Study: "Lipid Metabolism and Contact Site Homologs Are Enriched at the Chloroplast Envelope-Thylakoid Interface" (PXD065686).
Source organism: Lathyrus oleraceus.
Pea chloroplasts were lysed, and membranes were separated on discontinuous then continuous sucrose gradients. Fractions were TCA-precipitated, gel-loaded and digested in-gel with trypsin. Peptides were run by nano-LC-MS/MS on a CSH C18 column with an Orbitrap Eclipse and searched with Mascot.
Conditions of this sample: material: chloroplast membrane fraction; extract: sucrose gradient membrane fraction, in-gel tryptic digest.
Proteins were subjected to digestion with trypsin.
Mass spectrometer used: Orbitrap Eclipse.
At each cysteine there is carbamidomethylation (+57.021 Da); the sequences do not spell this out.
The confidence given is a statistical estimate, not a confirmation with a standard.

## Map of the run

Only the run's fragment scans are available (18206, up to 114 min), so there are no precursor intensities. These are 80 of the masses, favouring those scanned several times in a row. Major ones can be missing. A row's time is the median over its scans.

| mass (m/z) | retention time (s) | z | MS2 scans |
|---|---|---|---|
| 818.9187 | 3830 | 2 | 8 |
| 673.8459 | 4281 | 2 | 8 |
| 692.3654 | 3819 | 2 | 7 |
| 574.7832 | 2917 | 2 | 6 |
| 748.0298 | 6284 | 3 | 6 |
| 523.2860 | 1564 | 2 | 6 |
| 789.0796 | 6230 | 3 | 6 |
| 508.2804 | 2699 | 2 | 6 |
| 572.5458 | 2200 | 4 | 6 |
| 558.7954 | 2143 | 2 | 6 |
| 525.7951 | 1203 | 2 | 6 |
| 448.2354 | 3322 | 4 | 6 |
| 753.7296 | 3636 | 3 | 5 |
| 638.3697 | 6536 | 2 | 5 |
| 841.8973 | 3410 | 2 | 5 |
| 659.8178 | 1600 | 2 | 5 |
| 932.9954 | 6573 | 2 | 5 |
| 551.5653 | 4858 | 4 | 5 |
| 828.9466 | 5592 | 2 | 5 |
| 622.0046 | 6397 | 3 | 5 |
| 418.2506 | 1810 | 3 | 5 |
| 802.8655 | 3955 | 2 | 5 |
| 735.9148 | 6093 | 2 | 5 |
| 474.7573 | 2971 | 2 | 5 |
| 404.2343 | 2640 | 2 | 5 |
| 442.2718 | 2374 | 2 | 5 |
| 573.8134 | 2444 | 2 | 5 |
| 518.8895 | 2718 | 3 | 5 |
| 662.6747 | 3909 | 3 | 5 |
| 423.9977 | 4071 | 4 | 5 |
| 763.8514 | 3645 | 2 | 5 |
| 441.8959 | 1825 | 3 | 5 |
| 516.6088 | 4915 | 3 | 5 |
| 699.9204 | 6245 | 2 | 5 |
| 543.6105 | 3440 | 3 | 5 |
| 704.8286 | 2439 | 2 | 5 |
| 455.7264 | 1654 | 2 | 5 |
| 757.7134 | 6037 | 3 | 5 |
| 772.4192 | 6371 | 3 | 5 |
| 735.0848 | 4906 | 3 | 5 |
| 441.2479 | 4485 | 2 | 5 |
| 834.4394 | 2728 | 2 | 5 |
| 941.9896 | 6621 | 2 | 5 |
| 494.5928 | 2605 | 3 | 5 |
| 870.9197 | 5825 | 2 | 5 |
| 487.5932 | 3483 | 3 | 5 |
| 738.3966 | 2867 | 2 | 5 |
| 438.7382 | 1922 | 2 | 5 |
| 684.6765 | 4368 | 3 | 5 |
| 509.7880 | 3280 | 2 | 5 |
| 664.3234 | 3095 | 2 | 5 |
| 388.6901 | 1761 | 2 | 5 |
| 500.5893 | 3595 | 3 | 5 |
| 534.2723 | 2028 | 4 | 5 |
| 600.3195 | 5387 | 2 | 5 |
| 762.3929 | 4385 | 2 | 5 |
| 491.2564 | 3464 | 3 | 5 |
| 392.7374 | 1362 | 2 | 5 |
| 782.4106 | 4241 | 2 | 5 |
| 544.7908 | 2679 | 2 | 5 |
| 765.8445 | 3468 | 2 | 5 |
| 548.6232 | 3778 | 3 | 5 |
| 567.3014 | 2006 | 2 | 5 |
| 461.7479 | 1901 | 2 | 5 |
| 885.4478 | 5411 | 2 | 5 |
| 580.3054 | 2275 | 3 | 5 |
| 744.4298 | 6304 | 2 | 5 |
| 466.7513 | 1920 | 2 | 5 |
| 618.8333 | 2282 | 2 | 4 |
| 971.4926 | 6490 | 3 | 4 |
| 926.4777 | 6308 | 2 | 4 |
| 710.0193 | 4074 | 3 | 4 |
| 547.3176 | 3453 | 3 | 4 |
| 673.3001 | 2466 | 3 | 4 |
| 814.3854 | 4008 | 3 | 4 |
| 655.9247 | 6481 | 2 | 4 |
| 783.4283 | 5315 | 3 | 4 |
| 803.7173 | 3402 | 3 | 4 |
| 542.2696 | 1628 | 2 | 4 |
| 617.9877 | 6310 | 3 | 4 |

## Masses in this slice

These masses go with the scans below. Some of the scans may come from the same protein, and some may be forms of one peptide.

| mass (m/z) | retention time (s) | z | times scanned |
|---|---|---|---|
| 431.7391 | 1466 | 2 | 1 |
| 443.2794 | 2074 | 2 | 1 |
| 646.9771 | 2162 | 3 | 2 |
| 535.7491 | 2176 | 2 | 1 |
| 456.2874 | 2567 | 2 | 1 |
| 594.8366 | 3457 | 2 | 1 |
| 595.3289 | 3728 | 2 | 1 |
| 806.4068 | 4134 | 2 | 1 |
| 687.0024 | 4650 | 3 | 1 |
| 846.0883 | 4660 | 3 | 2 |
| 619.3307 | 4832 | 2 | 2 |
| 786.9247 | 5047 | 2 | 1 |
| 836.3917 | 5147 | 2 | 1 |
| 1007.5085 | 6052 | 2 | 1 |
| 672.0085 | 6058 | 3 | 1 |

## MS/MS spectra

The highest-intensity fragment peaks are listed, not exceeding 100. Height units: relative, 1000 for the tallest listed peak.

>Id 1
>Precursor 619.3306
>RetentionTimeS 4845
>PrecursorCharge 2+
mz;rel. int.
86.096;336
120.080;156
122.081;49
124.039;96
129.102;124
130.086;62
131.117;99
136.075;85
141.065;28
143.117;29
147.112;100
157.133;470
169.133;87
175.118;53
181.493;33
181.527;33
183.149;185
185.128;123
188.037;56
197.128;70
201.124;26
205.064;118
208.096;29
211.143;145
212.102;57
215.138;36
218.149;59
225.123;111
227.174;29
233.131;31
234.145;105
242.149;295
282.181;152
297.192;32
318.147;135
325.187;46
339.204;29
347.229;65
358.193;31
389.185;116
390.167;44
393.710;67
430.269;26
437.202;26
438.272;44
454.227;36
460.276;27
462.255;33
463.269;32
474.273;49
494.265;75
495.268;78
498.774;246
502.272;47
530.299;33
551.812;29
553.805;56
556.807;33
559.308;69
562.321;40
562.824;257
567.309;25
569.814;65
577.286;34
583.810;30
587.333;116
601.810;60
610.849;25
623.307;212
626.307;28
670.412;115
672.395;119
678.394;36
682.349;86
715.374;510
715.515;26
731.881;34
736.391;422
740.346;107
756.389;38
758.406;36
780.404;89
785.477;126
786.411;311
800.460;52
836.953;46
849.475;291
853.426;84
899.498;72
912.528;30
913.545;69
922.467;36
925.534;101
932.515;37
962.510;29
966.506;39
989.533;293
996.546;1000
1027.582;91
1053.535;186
Fragment assignments:
y1: 147.112
y2: 234.145
y3: 347.229
y4: 494.265
y5: 623.307
y6: 736.391
y7: 849.475
y9: 1053.535
y10++: 583.810
b2: 185.128
b3: 242.149
b4: 389.185
b5: 502.272
y1-H2O: 129.102
y1-NH3: 130.086
y4-CH4SO: 430.269
y5-CH4SO: 559.308
y6-CH4SO: 672.395
y7-CH4SO: 785.477
y8-CH4SO: 932.515
y9-CH4SO: 989.533
y10-CH4SO++: 551.812
b4-CH4SO: 325.187
b5-CH4SO: 438.272
a2: 157.133
a5: 474.273
prec-CH4SO++: 587.333
LGM(+15.99) internal: 318.147
LEM(+15.99) internal: 390.167
imm(L/I): 86.096
Suggested sequence: ALGM(+15.99)ILEM(+15.99)LSK (prob. 0.99)
Source protein: Uncharacterized protein (KIW84_063868, A0A9D4WB09)

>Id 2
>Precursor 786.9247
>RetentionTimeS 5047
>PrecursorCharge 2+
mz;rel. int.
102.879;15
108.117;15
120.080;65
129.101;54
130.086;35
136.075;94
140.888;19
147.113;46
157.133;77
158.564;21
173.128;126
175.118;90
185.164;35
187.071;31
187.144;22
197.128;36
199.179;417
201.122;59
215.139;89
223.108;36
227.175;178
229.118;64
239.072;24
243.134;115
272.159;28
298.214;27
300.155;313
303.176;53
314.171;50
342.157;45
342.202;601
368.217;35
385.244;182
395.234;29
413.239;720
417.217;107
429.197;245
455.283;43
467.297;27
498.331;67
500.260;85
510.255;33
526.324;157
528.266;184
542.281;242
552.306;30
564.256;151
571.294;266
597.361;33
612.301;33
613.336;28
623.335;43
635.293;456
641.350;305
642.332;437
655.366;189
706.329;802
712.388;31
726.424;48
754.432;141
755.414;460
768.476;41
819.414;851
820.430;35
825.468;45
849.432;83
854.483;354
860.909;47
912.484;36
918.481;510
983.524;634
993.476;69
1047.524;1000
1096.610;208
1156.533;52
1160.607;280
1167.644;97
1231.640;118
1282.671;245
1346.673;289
Fragment assignments:
y1: 175.118
y2: 303.176
y3: 417.217
y4: 564.256
y5: 635.293
y6: 706.329
y7: 819.414
y8: 918.481
y9: 1047.524
y10: 1160.607
y11: 1231.640
y12: 1346.673
b2: 227.175
b3: 342.202
b4: 413.239
b5: 526.324
b6: 655.366
b7: 754.432
y4-CH4SO: 500.260
y5-CH4SO: 571.294
y6-CH4SO: 642.332
y7-CH4SO: 755.414
y8-CH4SO: 854.483
y9-CH4SO: 983.524
y10-CH4SO: 1096.610
y11-CH4SO: 1167.644
y12-CH4SO: 1282.671
a2: 199.179
a4: 385.244
a5: 498.331
DA internal: 187.071
ID-CO internal: 201.122
IE-CO internal: 215.139
ID internal: 229.118
IE internal: 243.134
IDA internal: 300.155
AIE internal: 314.171
DAIE internal: 429.197
IEVL internal: 455.283
Suggested sequence: IIDAIEVLAAM(+15.99)NQR (prob. 0.99)
Source protein: Uncharacterized protein (KIW84_063868, A0A9D4WB09)

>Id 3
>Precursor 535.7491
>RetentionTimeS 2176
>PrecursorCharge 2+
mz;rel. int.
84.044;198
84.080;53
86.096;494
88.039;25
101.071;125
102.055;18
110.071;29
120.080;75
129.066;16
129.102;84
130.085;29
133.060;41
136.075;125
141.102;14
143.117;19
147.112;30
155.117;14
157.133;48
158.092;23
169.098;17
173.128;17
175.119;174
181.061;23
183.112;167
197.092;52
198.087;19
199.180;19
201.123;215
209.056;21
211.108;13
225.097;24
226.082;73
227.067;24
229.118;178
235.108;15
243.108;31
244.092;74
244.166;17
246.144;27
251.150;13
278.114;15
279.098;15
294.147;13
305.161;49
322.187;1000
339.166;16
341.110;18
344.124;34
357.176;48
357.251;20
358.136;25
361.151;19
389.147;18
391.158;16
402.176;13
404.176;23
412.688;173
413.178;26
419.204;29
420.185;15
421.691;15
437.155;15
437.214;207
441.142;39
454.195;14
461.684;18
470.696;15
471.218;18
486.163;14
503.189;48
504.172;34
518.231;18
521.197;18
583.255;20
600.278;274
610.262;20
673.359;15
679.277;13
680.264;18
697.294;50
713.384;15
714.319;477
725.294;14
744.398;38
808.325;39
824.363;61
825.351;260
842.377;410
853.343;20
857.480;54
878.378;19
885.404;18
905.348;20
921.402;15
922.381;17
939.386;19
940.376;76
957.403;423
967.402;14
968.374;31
Fragment assignments:
y1: 175.119
y2: 322.187
y3: 437.214
y4: 600.278
y5: 714.319
y6: 842.377
y6++: 421.691
y7: 957.403
b2: 229.118
b3: 357.176
b4: 471.218
y1-NH3: 158.092
y2-NH3: 305.161
y3-H2O: 419.204
y3-NH3: 420.185
y4-NH3: 583.255
y5-NH3: 697.294
y6-H2O: 824.363
y6-NH3: 825.351
y6-H2O++: 412.688
y6-NH3++: 413.178
y7-H2O: 939.386
y7-NH3: 940.376
y7-NH3++: 470.696
b2-H2O: 211.108
b3-H2O: 339.166
b4-NH3: 454.195
a2: 201.123
QN internal: 243.108
DQ internal: 244.092
NY internal: 278.114
YD internal: 279.098
DQN internal: 358.136
DQNY internal: 521.197
imm(Q-NH3): 84.044
imm(L/I): 86.096
imm(D): 88.039
imm(Q): 101.071
imm(F): 120.080
imm(Y): 136.075
Suggested sequence: LDQNYDFR (prob. 0.99)
Source protein: Uncharacterized protein (KIW84_063868, A0A9D4WB09)

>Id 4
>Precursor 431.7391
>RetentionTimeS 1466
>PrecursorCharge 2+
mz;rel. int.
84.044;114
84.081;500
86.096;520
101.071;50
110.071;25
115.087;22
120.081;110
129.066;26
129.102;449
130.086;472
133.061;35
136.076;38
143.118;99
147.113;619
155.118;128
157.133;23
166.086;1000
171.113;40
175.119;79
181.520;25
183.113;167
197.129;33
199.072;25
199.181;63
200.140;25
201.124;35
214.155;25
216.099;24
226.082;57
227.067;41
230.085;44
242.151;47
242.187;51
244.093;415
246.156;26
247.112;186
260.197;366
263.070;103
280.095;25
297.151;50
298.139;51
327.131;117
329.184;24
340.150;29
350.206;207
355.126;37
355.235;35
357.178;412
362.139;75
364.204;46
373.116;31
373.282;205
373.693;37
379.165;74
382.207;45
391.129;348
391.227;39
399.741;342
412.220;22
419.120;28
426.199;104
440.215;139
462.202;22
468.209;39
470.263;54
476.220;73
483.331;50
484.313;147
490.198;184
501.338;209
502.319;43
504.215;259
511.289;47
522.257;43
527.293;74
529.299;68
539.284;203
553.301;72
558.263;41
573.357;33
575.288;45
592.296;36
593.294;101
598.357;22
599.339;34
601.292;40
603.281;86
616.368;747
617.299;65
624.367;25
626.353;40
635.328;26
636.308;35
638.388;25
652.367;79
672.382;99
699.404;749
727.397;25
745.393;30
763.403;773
Fragment assignments:
y1: 147.113
y2: 260.197
y3: 373.282
y4: 501.338
y5: 616.368
y6: 763.403
y6++: 382.207
b2: 247.112
b3: 362.139
b4: 490.198
b5: 603.281
y1-H2O: 129.102
y1-NH3: 130.086
y2-H2O: 242.187
y4-H2O: 483.331
y4-NH3: 484.313
y5-H2O: 598.357
y5-NH3: 599.339
y6-CH4SO: 699.404
y6-H2O: 745.393
y6-CH4SO++: 350.206
y6-NH3++: 373.693
b2-CH4SO: 183.113
b3-CH4SO: 298.139
b4-CH4SO: 426.199
b5-CH4SO: 539.284
b6-CH4SO: 652.367
a4: 462.202
a5: 575.288
prec-CH4SO++: 399.741
QLL internal: 355.235
DQL internal: 357.178
M(+15.99)DQ internal: 391.129
DQLL internal: 470.263
M(+15.99)DQL internal: 504.215
imm(Q-NH3): 84.044
imm(K-NH3): 84.081
imm(L/I): 86.096
imm(Q): 101.071
Suggested sequence: VM(+15.99)DQLLK (prob. 0.99)
Source protein: Uncharacterized protein (KIW84_063868, A0A9D4WB09)

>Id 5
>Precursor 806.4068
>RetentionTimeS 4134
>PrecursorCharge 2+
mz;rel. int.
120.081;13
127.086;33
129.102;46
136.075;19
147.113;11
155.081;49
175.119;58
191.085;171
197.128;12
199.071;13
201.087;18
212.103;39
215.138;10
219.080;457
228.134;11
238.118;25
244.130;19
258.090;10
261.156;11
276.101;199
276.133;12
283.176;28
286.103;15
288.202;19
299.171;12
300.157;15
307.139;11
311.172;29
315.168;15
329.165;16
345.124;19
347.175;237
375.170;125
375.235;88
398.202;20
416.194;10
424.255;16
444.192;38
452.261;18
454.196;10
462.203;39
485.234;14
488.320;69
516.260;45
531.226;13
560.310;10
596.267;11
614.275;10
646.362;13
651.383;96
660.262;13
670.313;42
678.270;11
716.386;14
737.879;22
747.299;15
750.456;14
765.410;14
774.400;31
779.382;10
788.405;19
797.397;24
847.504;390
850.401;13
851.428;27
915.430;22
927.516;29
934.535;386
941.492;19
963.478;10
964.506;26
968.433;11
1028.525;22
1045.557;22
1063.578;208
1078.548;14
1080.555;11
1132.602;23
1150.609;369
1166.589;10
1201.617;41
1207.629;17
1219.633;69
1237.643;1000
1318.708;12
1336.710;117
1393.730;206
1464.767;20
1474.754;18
Fragment assignments:
y1: 175.119
y2: 288.202
y3: 375.235
y4: 488.320
y5: 651.383
y6: 750.456
y7: 847.504
y7++: 424.255
y8: 934.535
y9: 1063.578
y10: 1150.609
y11: 1237.643
y12: 1336.710
y13: 1393.730
y14: 1464.767
b2: 219.080
b3: 276.101
b4: 375.170
b5: 462.203
b7: 678.270
y10-H2O: 1132.602
y11-H2O: 1219.633
y12-H2O: 1318.708
b2-CH4SO: 155.081
b3-CH4SO: 212.103
b3-H2O: 258.090
b4-CH4SO: 311.172
b5-CH4SO: 398.202
b5-H2O: 444.192
b6-CH4SO: 485.234
b6-H2O: 531.226
b7-CH4SO: 614.275
b7-H2O: 660.262
b8-H2O: 747.299
a2: 191.085
a4: 347.175
prec-H2O++: 797.397
PV internal: 197.128
AGV internal: 228.134
GVS internal: 244.130
AGVS internal: 315.168
PVYLS internal: 560.310
imm(Y): 136.075
Suggested sequence: M(+15.99)AGVSSESPVYLSLR (prob. 0.99)
Source protein: Protein LOW PSII ACCUMULATION 1, chloroplastic (KIW84_061779, A0A9D4W6R8)

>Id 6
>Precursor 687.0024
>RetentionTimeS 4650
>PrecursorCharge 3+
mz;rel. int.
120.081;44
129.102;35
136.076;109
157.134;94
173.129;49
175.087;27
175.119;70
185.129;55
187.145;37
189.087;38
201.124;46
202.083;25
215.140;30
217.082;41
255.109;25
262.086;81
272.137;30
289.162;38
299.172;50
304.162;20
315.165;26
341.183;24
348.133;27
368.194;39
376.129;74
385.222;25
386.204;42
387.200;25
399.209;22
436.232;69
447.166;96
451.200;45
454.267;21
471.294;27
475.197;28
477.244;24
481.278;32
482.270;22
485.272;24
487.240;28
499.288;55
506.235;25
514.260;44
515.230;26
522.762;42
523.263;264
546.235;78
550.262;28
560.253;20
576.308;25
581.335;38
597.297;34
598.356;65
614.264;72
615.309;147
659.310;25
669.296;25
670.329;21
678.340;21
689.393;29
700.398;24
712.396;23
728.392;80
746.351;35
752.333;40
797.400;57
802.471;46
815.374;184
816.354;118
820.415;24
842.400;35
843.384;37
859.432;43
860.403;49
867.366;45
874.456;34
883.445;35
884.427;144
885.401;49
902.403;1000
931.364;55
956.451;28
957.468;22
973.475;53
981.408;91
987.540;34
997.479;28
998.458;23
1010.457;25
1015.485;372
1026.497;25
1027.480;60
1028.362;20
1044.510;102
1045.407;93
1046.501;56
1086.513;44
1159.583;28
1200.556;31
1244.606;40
Fragment assignments:
y1: 175.119
y2: 289.162
y3: 436.232
y4: 523.263
y6: 815.374
y7: 902.403
y8: 1015.485
y9: 1086.513
y10: 1200.556
b2: 185.129
b3: 299.172
b4: 386.204
b5: 499.288
b6: 598.356
b7: 712.396
b8: 859.432
b9: 973.475
b10: 1044.510
y2-NH3: 272.137
y4-NH3: 506.235
y5-NH3: 669.296
y8-H2O: 997.479
y8-NH3: 998.458
b4-H2O: 368.194
b5-H2O: 481.278
b6-NH3: 581.335
b8-NH3: 842.400
b9-NH3: 956.451
b10-H2O: 1026.497
b10-NH3: 1027.480
a2: 157.134
a5: 471.294
SL-CO internal: 173.129
SE-CO internal: 189.087
SL internal: 201.124
NS internal: 202.083
SE internal: 217.082
NM(+15.99) internal: 262.086
NSL internal: 315.165
NM(+15.99)N internal: 376.129
NM(+15.99)NA internal: 447.166
VNM(+15.99)N internal: 475.197
imm(F): 120.081
imm(Y): 136.076
Suggested sequence: LANSLVNM(+15.99)NAISEYSFNR (prob. 0.99)
Source protein: Uncharacterized protein (KIW84_063868, A0A9D4WB09)

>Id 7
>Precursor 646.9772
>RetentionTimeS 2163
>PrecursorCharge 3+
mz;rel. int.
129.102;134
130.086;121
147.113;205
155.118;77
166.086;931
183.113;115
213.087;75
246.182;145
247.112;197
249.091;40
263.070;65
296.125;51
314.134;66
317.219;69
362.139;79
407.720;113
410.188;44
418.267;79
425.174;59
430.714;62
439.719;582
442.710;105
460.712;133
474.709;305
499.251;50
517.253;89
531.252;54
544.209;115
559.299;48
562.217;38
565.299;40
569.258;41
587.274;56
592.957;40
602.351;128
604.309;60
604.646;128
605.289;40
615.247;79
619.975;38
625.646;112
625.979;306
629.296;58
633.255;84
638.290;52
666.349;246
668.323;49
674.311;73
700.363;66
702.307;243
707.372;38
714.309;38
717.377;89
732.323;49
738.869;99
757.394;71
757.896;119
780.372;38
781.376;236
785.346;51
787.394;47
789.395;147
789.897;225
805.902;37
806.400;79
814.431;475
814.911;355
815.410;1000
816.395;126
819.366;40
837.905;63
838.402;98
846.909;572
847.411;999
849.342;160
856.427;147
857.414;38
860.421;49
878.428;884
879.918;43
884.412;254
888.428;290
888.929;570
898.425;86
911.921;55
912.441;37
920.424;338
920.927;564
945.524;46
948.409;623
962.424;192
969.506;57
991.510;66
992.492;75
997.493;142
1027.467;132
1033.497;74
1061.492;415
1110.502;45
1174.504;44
Fragment assignments:
y1: 147.113
y2: 246.182
y3: 317.219
y4: 418.267
y5: 565.299
y6: 666.349
y7: 781.376
y8: 878.428
y8++: 439.719
y9: 991.510
y13++: 738.869
y14++: 789.395
y15++: 846.909
y16++: 920.424
b2: 247.112
b3: 362.139
b7: 819.366
b7++: 410.188
b8: 948.409
b8++: 474.709
b9: 1061.492
b9++: 531.252
y1-H2O: 129.102
y1-NH3: 130.086
y6-CH4SO: 602.351
y7-CH4SO: 717.377
y8-CH4SO: 814.431
y8-H2O: 860.421
y8-CH4SO++: 407.720
y8-H2O++: 430.714
y14-CH4SO++: 757.394
y15-CH4SO++: 814.911
y15-H2O++: 837.905
y15-NH3++: 838.402
y16-CH4SO++: 888.428
y16-NH3++: 911.921
b2-CH4SO: 183.113
b8-CH4SO: 884.412
b9-CH4SO: 997.493
a9: 1033.497
prec-CH4SO+++: 625.646
PDT-H2O internal: 296.125
PDT internal: 314.134
PDTM(+15.99)T internal: 562.217
PDTM(+15.99)TA internal: 633.255
y14-CH4SO++ isotope: 757.896
y14++ isotope: 789.897
y15++ isotope: 847.411
y16-CH4SO++ isotope: 888.929
y16++ isotope: 920.927
Suggested sequence: VM(+15.99)DTAREELPDTM(+15.99)TAVK (prob. 0.99)
Source protein: Transmembrane protein (KIW84_052098, A0A9D4WQU3)

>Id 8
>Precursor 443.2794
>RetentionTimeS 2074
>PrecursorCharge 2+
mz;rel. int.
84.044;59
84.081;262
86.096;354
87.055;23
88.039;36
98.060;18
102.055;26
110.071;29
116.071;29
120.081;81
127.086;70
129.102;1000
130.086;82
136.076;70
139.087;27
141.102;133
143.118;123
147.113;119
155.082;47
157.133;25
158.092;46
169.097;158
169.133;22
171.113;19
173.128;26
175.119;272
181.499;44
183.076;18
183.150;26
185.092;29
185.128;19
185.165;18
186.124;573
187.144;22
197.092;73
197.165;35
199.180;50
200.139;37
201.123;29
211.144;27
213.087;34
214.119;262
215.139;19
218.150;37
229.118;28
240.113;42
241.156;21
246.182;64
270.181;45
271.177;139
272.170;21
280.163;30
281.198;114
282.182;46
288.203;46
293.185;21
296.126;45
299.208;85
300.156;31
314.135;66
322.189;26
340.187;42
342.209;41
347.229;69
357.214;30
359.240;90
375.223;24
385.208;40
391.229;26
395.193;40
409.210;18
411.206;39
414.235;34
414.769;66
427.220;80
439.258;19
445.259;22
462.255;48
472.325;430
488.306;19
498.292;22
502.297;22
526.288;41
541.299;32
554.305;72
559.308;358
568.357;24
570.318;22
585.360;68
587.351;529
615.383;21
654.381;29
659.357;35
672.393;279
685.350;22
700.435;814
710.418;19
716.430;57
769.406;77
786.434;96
Fragment assignments:
y1: 175.119
y2: 288.203
y3: 359.240
y4: 472.325
y5: 587.351
y6: 700.435
y7++: 414.769
b2: 186.124
b3: 299.208
b4: 414.235
y1-NH3: 158.092
y2-NH3: 271.177
b2-NH3: 169.097
b3-H2O: 281.198
b3-NH3: 282.182
LA-CO internal: 157.133
LA internal: 185.128
LD-CO internal: 201.123
LD internal: 229.118
DLA internal: 300.156
KLD internal: 357.214
imm(K-NH3): 84.081
imm(L/I): 86.096
imm(D): 88.039
Suggested sequence: GKLDLALR (prob. 0.99)
Source protein: Uncharacterized protein (KIW84_063868, A0A9D4WB09)

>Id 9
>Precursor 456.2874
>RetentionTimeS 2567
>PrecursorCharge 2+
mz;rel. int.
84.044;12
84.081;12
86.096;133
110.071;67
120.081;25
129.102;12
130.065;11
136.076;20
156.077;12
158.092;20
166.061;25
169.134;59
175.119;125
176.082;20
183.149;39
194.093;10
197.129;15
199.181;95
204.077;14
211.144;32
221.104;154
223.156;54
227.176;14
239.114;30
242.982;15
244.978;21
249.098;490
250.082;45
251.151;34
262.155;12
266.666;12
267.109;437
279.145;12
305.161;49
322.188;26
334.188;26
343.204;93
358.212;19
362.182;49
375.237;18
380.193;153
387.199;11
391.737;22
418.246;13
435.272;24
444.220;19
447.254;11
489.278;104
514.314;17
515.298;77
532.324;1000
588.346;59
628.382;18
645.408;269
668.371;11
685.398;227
Fragment assignments:
y1: 175.119
y3: 375.237
y4: 489.278
y5: 588.346
y6: 685.398
y6++: 343.204
b2: 227.176
y1-NH3: 158.092
y3-NH3: 358.212
y6-NH3: 668.371
a2: 199.181
imm(L/I): 86.096
Suggested sequence: IIPVNSLR (prob. 0.99)
Source protein: Protein LOW PSII ACCUMULATION 1, chloroplastic (KIW84_061779, A0A9D4W6R8)
Likely interfering peptide: EHIPLFR (2+), giving b2 267.109, y2 322.188, b3 380.193, y3 435.272, y4 532.324, y5 645.408

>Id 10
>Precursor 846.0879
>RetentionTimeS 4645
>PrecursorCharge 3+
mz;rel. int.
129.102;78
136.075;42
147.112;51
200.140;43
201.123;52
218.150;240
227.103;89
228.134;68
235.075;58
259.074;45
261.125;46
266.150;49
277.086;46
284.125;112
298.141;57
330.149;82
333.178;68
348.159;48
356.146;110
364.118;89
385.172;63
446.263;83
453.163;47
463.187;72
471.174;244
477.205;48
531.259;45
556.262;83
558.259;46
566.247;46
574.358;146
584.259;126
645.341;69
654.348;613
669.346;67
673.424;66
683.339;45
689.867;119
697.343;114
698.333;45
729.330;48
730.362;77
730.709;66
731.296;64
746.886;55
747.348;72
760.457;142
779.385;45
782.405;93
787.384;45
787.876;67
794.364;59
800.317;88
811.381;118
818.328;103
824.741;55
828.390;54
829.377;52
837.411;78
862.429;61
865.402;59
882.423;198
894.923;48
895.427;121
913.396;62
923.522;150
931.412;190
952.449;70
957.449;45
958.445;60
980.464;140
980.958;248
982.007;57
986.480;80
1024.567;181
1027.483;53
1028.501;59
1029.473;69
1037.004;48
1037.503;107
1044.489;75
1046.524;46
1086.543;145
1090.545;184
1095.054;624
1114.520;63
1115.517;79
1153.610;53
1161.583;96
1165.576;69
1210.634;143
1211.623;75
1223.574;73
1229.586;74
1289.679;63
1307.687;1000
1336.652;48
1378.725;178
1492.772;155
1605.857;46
Fragment assignments:
y1: 147.112
y2: 218.150
y3: 333.178
y4: 446.263
y5: 574.358
y6: 673.424
y7: 760.457
y8: 923.522
y9: 1024.567
y10: 1153.610
y11: 1210.634
y12: 1307.687
y12++: 654.348
y13: 1378.725
y13++: 689.867
y14: 1492.772
y14++: 746.886
y15: 1605.857
y18++: 982.007
y19++: 1046.524
y20++: 1095.054
y21+++: 779.385
b2: 201.123
b3: 348.159
b7: 818.328
b8: 931.412
b9: 1044.489
b11: 1229.586
y1-H2O: 129.102
y2-H2O: 200.140
y12-H2O: 1289.679
y12-H2O++: 645.341
y20-NH3++: 1086.543
b3-H2O: 330.149
b7-H2O: 800.317
b8-H2O: 913.396
b11-CH4SO: 1165.576
b19-H2O++: 1037.004
PE internal: 227.103
LN internal: 228.134
SM(+15.99) internal: 235.075
PGE internal: 284.125
PEE internal: 356.146
PGET internal: 385.172
PEED internal: 471.174
PEEDL internal: 584.259
PEEDLL internal: 697.343
imm(Y): 136.075
b19-H2O++ isotope: 1037.503
Suggested sequence: ISM(+15.99)PEEDLLNAPGETYSVKLDAK (prob. 0.99)
Source protein: Plastocyanin, chloroplastic (PETE, P16002)

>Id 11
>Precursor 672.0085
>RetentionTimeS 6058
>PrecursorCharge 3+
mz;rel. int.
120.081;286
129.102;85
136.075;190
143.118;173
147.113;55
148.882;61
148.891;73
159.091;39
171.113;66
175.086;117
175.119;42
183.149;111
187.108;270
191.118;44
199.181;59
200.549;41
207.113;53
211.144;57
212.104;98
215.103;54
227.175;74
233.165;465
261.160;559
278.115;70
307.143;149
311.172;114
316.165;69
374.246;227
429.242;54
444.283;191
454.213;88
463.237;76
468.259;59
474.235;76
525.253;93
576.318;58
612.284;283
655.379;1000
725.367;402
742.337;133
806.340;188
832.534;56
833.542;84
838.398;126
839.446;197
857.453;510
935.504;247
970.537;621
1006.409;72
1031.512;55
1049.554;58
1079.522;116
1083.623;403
Fragment assignments:
y1: 147.113
y2: 307.143
y3: 454.213
y4: 525.253
y5: 612.284
y6: 725.367
y8: 935.504
y8++: 468.259
y9: 1049.554
y14++: 838.398
b2: 171.113
b10: 1079.522
y1-H2O: 129.102
a2: 143.118
PNV internal: 311.172
PNVY internal: 474.235
imm(F): 120.081
imm(Y): 136.075
Suggested sequence: GLAPNVYSYNPLISAFCK (prob. 0.99)
Source protein: Uncharacterized protein (KIW84_063868, A0A9D4WB09)

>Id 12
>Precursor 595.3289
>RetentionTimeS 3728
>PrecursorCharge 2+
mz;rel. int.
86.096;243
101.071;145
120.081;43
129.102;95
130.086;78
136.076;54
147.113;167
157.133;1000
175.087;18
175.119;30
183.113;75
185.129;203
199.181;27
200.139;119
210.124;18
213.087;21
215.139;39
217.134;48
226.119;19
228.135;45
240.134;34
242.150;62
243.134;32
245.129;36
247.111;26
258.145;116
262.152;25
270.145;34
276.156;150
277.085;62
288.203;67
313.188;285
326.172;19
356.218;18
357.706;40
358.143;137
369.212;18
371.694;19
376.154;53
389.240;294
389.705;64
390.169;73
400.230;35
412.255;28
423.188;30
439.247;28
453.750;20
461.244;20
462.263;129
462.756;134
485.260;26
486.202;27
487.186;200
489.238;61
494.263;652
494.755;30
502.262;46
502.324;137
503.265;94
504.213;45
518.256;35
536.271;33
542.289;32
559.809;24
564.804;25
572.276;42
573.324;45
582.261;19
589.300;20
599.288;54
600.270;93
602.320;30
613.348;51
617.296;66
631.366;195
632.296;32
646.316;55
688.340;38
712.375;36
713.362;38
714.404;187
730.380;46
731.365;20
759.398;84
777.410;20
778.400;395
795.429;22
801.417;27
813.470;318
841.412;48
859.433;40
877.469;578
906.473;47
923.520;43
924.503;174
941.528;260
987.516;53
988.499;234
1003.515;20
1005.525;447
Fragment assignments:
y1: 147.113
y2: 276.156
y3: 389.240
y4: 502.324
y5: 631.366
y6: 778.400
y6++: 389.705
y7: 877.469
y8: 1005.525
y8++: 503.265
y9++: 559.809
b2: 185.129
b3: 313.188
b4: 412.255
b6: 688.340
b7: 801.417
y1-H2O: 129.102
y1-NH3: 130.086
y2-H2O: 258.145
y5-H2O: 613.348
y6-CH4SO: 714.404
y6-CH4SO++: 357.706
y7-CH4SO: 813.470
y8-CH4SO: 941.528
y8-H2O: 987.516
y8-NH3: 988.499
y8-H2O++: 494.263
y8-NH3++: 494.755
a2: 157.133
QV-CO internal: 200.139
EI-CO internal: 215.139
QV internal: 228.135
IQ internal: 242.150
EI internal: 243.134
VM(+15.99) internal: 247.111
M(+15.99)E internal: 277.085
EIL internal: 356.218
VM(+15.99)E-H2O internal: 358.143
VM(+15.99)E internal: 376.154
M(+15.99)EI internal: 390.169
EILE internal: 485.260
VM(+15.99)EI internal: 489.238
QVM(+15.99)E internal: 504.213
imm(L/I): 86.096
imm(Q): 101.071
Suggested sequence: AIQVM(+15.99)EILEK (prob. 0.99)
Source protein: Uncharacterized protein (KIW84_063868, A0A9D4WB09)

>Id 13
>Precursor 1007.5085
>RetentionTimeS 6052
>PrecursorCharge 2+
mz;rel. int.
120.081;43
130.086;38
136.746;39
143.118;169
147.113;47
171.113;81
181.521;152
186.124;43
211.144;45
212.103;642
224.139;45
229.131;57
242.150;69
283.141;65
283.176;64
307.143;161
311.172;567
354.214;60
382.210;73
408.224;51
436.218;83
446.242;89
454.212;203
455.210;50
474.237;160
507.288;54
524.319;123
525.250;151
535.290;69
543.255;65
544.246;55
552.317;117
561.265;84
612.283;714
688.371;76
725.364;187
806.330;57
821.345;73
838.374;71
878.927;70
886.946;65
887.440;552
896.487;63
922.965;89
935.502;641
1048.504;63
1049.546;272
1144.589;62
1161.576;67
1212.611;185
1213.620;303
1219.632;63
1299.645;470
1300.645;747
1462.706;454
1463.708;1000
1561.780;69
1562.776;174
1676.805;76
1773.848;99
The same neutral mass as scan 11, in a different charge state and at about the same time. Recurring here: scan 11's y1, y2, y3, y4, y5, y6, y8 and y9.
Fragment assignments:
y1: 147.113
y2: 307.143
y3: 454.212
y4: 525.250
y5: 612.283
y6: 725.364
y8: 935.502
y9: 1049.546
y10: 1212.611
y11: 1299.645
y12: 1462.706
y13: 1561.780
y15++: 886.946
b2: 171.113
b3: 242.150
b6: 552.317
y1-NH3: 130.086
b3-H2O: 224.139
b5-NH3: 436.218
b6-NH3: 535.290
a2: 143.118
a6: 524.319
PL internal: 211.144
PN internal: 212.103
APN internal: 283.141
PNV internal: 311.172
APNV internal: 382.210
PNVY internal: 474.237
PNVYS internal: 561.265
imm(F): 120.081
y11 isotope: 1300.645
Suggested sequence: GLAPNVYSYNPLISAFCK (prob. 0.99)
Source protein: Uncharacterized protein (KIW84_063868, A0A9D4WB09)

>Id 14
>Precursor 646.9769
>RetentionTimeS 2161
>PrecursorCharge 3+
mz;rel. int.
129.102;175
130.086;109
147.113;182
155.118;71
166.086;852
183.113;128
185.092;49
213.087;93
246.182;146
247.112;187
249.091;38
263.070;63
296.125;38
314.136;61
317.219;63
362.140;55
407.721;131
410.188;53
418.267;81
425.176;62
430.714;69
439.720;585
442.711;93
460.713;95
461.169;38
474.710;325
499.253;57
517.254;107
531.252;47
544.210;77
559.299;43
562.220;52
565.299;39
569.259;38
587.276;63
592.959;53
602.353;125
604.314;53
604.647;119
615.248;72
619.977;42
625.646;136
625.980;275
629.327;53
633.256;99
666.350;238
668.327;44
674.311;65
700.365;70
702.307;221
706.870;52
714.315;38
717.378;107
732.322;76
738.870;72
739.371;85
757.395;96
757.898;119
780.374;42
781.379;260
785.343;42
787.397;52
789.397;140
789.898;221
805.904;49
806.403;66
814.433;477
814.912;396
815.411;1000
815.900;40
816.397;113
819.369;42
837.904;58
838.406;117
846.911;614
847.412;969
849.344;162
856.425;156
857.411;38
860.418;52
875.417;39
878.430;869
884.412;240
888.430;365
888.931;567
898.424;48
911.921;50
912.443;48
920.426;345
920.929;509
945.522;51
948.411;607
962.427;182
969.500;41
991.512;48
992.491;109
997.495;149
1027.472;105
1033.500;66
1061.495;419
The same precursor as scan 7 and at about the same time. Shared peaks include scan 7's y7, y8, y8++, y9, y13++, y14++, y15++ and y16++.
Fragment assignments:
y1: 147.113
y2: 246.182
y3: 317.219
y4: 418.267
y5: 565.299
y6: 666.350
y7: 781.379
y8: 878.430
y8++: 439.720
y9: 991.512
y13++: 738.870
y14++: 789.397
y15++: 846.911
y16++: 920.426
b2: 247.112
b3: 362.140
b7: 819.369
b7++: 410.188
b8: 948.411
b8++: 474.710
b9: 1061.495
b9++: 531.252
y1-H2O: 129.102
y1-NH3: 130.086
y6-CH4SO: 602.353
y7-CH4SO: 717.378
y8-CH4SO: 814.433
y8-H2O: 860.418
y8-CH4SO++: 407.721
y8-H2O++: 430.714
y13-CH4SO++: 706.870
y14-CH4SO++: 757.395
y15-CH4SO++: 814.912
y15-H2O++: 837.904
y16-CH4SO++: 888.430
y16-NH3++: 911.921
b2-CH4SO: 183.113
b8-CH4SO: 884.412
b9-CH4SO: 997.495
a9: 1033.500
prec-CH4SO+++: 625.646
PDT-H2O internal: 296.125
PDT internal: 314.136
PDTM(+15.99) internal: 461.169
PDTM(+15.99)T internal: 562.220
PDTM(+15.99)TA internal: 633.256
prec-CH4SO+++ isotope: 625.980
y13++ isotope: 739.371
y14-CH4SO++ isotope: 757.898
y14++ isotope: 789.898
y15++ isotope: 847.412
y16-CH4SO++ isotope: 888.931
y16++ isotope: 920.929
Suggested sequence: VM(+15.99)DTAREELPDTM(+15.99)TAVK (prob. 0.99)
Source protein: Transmembrane protein (KIW84_052098, A0A9D4WQU3)

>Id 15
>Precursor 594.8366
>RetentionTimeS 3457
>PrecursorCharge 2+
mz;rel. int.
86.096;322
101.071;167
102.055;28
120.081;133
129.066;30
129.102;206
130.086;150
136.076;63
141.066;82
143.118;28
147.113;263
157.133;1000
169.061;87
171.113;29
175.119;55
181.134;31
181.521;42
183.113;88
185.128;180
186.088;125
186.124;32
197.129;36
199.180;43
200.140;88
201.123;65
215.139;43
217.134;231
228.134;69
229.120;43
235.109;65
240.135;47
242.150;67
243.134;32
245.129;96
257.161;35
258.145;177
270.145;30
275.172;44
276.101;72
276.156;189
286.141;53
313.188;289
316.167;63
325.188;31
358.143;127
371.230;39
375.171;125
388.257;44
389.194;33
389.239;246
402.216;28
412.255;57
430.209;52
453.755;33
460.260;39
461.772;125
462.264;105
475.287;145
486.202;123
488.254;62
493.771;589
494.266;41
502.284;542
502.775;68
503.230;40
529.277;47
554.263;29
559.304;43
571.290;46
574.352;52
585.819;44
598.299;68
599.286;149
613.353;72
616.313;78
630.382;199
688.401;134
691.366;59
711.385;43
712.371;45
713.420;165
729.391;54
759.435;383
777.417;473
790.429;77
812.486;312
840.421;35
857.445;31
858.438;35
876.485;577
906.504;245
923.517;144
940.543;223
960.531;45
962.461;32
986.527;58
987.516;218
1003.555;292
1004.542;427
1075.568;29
Fragment assignments:
y1: 147.113
y2: 276.156
y3: 389.239
y5: 630.382
y6: 777.417
y7: 876.485
y8: 1004.542
y8++: 502.775
b2: 185.128
b3: 313.188
b4: 412.255
y1-H2O: 129.102
y1-NH3: 130.086
y2-H2O: 258.145
y3-H2O: 371.230
y5-NH3: 613.353
y6-CH4SO: 713.420
y7-CH4SO: 812.486
y8-CH4SO: 940.543
y8-H2O: 986.527
y8-NH3: 987.516
y8-H2O++: 493.771
y8-NH3++: 494.266
a2: 157.133
QV-CO internal: 200.140
LE-CO internal: 215.139
QV internal: 228.134
IQ internal: 242.150
LE internal: 243.134
M(+15.99)Q internal: 276.101
QVM(+15.99) internal: 375.171
IQVM(+15.99) internal: 488.254
QVM(+15.99)Q internal: 503.230
imm(L/I): 86.096
imm(Q): 101.071
imm(E): 102.055
Suggested sequence: AIQVM(+15.99)QILEK (prob. 0.99)
Source protein: a variant or close relative of Uncharacterized protein (KIW84_063868, A0A9D4WB09)
Likely interfering peptide: ANPFANVSLQK (2+), giving b2 186.088, y2 275.172, y3 388.257, b4 430.209, y4 475.287, y5 574.352, y6 688.401, y7 759.435, y8 906.504, y9 1003.555

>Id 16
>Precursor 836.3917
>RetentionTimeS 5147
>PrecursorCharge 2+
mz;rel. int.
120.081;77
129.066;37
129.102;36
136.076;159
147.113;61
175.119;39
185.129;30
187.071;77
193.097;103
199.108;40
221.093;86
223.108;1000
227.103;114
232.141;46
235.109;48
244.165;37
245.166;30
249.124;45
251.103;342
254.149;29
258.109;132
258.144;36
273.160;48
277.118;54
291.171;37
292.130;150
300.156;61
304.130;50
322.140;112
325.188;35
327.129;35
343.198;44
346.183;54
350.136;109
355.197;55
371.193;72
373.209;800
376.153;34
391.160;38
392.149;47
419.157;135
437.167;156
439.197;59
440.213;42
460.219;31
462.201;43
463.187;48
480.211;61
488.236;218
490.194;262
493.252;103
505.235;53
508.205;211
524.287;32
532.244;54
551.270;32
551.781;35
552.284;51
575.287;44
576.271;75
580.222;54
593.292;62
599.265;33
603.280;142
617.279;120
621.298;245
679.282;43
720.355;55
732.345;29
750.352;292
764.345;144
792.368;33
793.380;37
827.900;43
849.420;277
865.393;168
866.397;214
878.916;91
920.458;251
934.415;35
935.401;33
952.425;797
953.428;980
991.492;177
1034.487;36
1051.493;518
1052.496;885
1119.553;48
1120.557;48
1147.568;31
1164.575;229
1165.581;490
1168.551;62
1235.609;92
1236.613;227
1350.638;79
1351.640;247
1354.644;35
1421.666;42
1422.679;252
Fragment assignments: none
Suggested sequence: unassigned

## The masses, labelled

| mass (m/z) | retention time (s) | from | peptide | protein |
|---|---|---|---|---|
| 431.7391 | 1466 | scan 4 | VM(+15.99)DQLLK | Uncharacterized protein (A0A9D4WB09) |
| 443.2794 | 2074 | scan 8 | GKLDLALR | Uncharacterized protein (A0A9D4WB09) |
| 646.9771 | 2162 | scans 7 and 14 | VM(+15.99)DTAREELPDTM(+15.99)TAVK | Transmembrane protein (A0A9D4WQU3) |
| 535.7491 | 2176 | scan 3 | LDQNYDFR | Uncharacterized protein (A0A9D4WB09) |
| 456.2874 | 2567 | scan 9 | IIPVNSLR | Protein LOW PSII ACCUMULATION 1, chloroplastic (A0A9D4W6R8) |
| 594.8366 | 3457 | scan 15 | AIQVM(+15.99)QILEK | a variant or close relative of Uncharacterized protein (A0A9D4WB09) |
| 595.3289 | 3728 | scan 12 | AIQVM(+15.99)EILEK | Uncharacterized protein (A0A9D4WB09) |
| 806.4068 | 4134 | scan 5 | M(+15.99)AGVSSESPVYLSLR | Protein LOW PSII ACCUMULATION 1, chloroplastic (A0A9D4W6R8) |
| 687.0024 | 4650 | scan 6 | LANSLVNM(+15.99)NAISEYSFNR | Uncharacterized protein (A0A9D4WB09) |
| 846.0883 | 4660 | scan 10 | ISM(+15.99)PEEDLLNAPGETYSVKLDAK | PETE |
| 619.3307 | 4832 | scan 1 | ALGM(+15.99)ILEM(+15.99)LSK | Uncharacterized protein (A0A9D4WB09) |
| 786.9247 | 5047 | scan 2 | IIDAIEVLAAM(+15.99)NQR | Uncharacterized protein (A0A9D4WB09) |
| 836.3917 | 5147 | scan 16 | unknown | - |
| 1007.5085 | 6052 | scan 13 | GLAPNVYSYNPLISAFCK | Uncharacterized protein (A0A9D4WB09) |
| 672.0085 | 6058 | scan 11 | GLAPNVYSYNPLISAFCK | Uncharacterized protein (A0A9D4WB09) |

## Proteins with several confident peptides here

- Scans 1, 2, 3, 4, 6, 8, 11, 12, 13 and 15: 9 peptides of Uncharacterized protein (KIW84_063868, A0A9D4WB09) or of its close relatives.
- Scans 5 and 9: 2 peptides of Protein LOW PSII ACCUMULATION 1, chloroplastic (KIW84_061779, A0A9D4W6R8). These scans cover residues 172-179 and 269-283 of its 323 residues.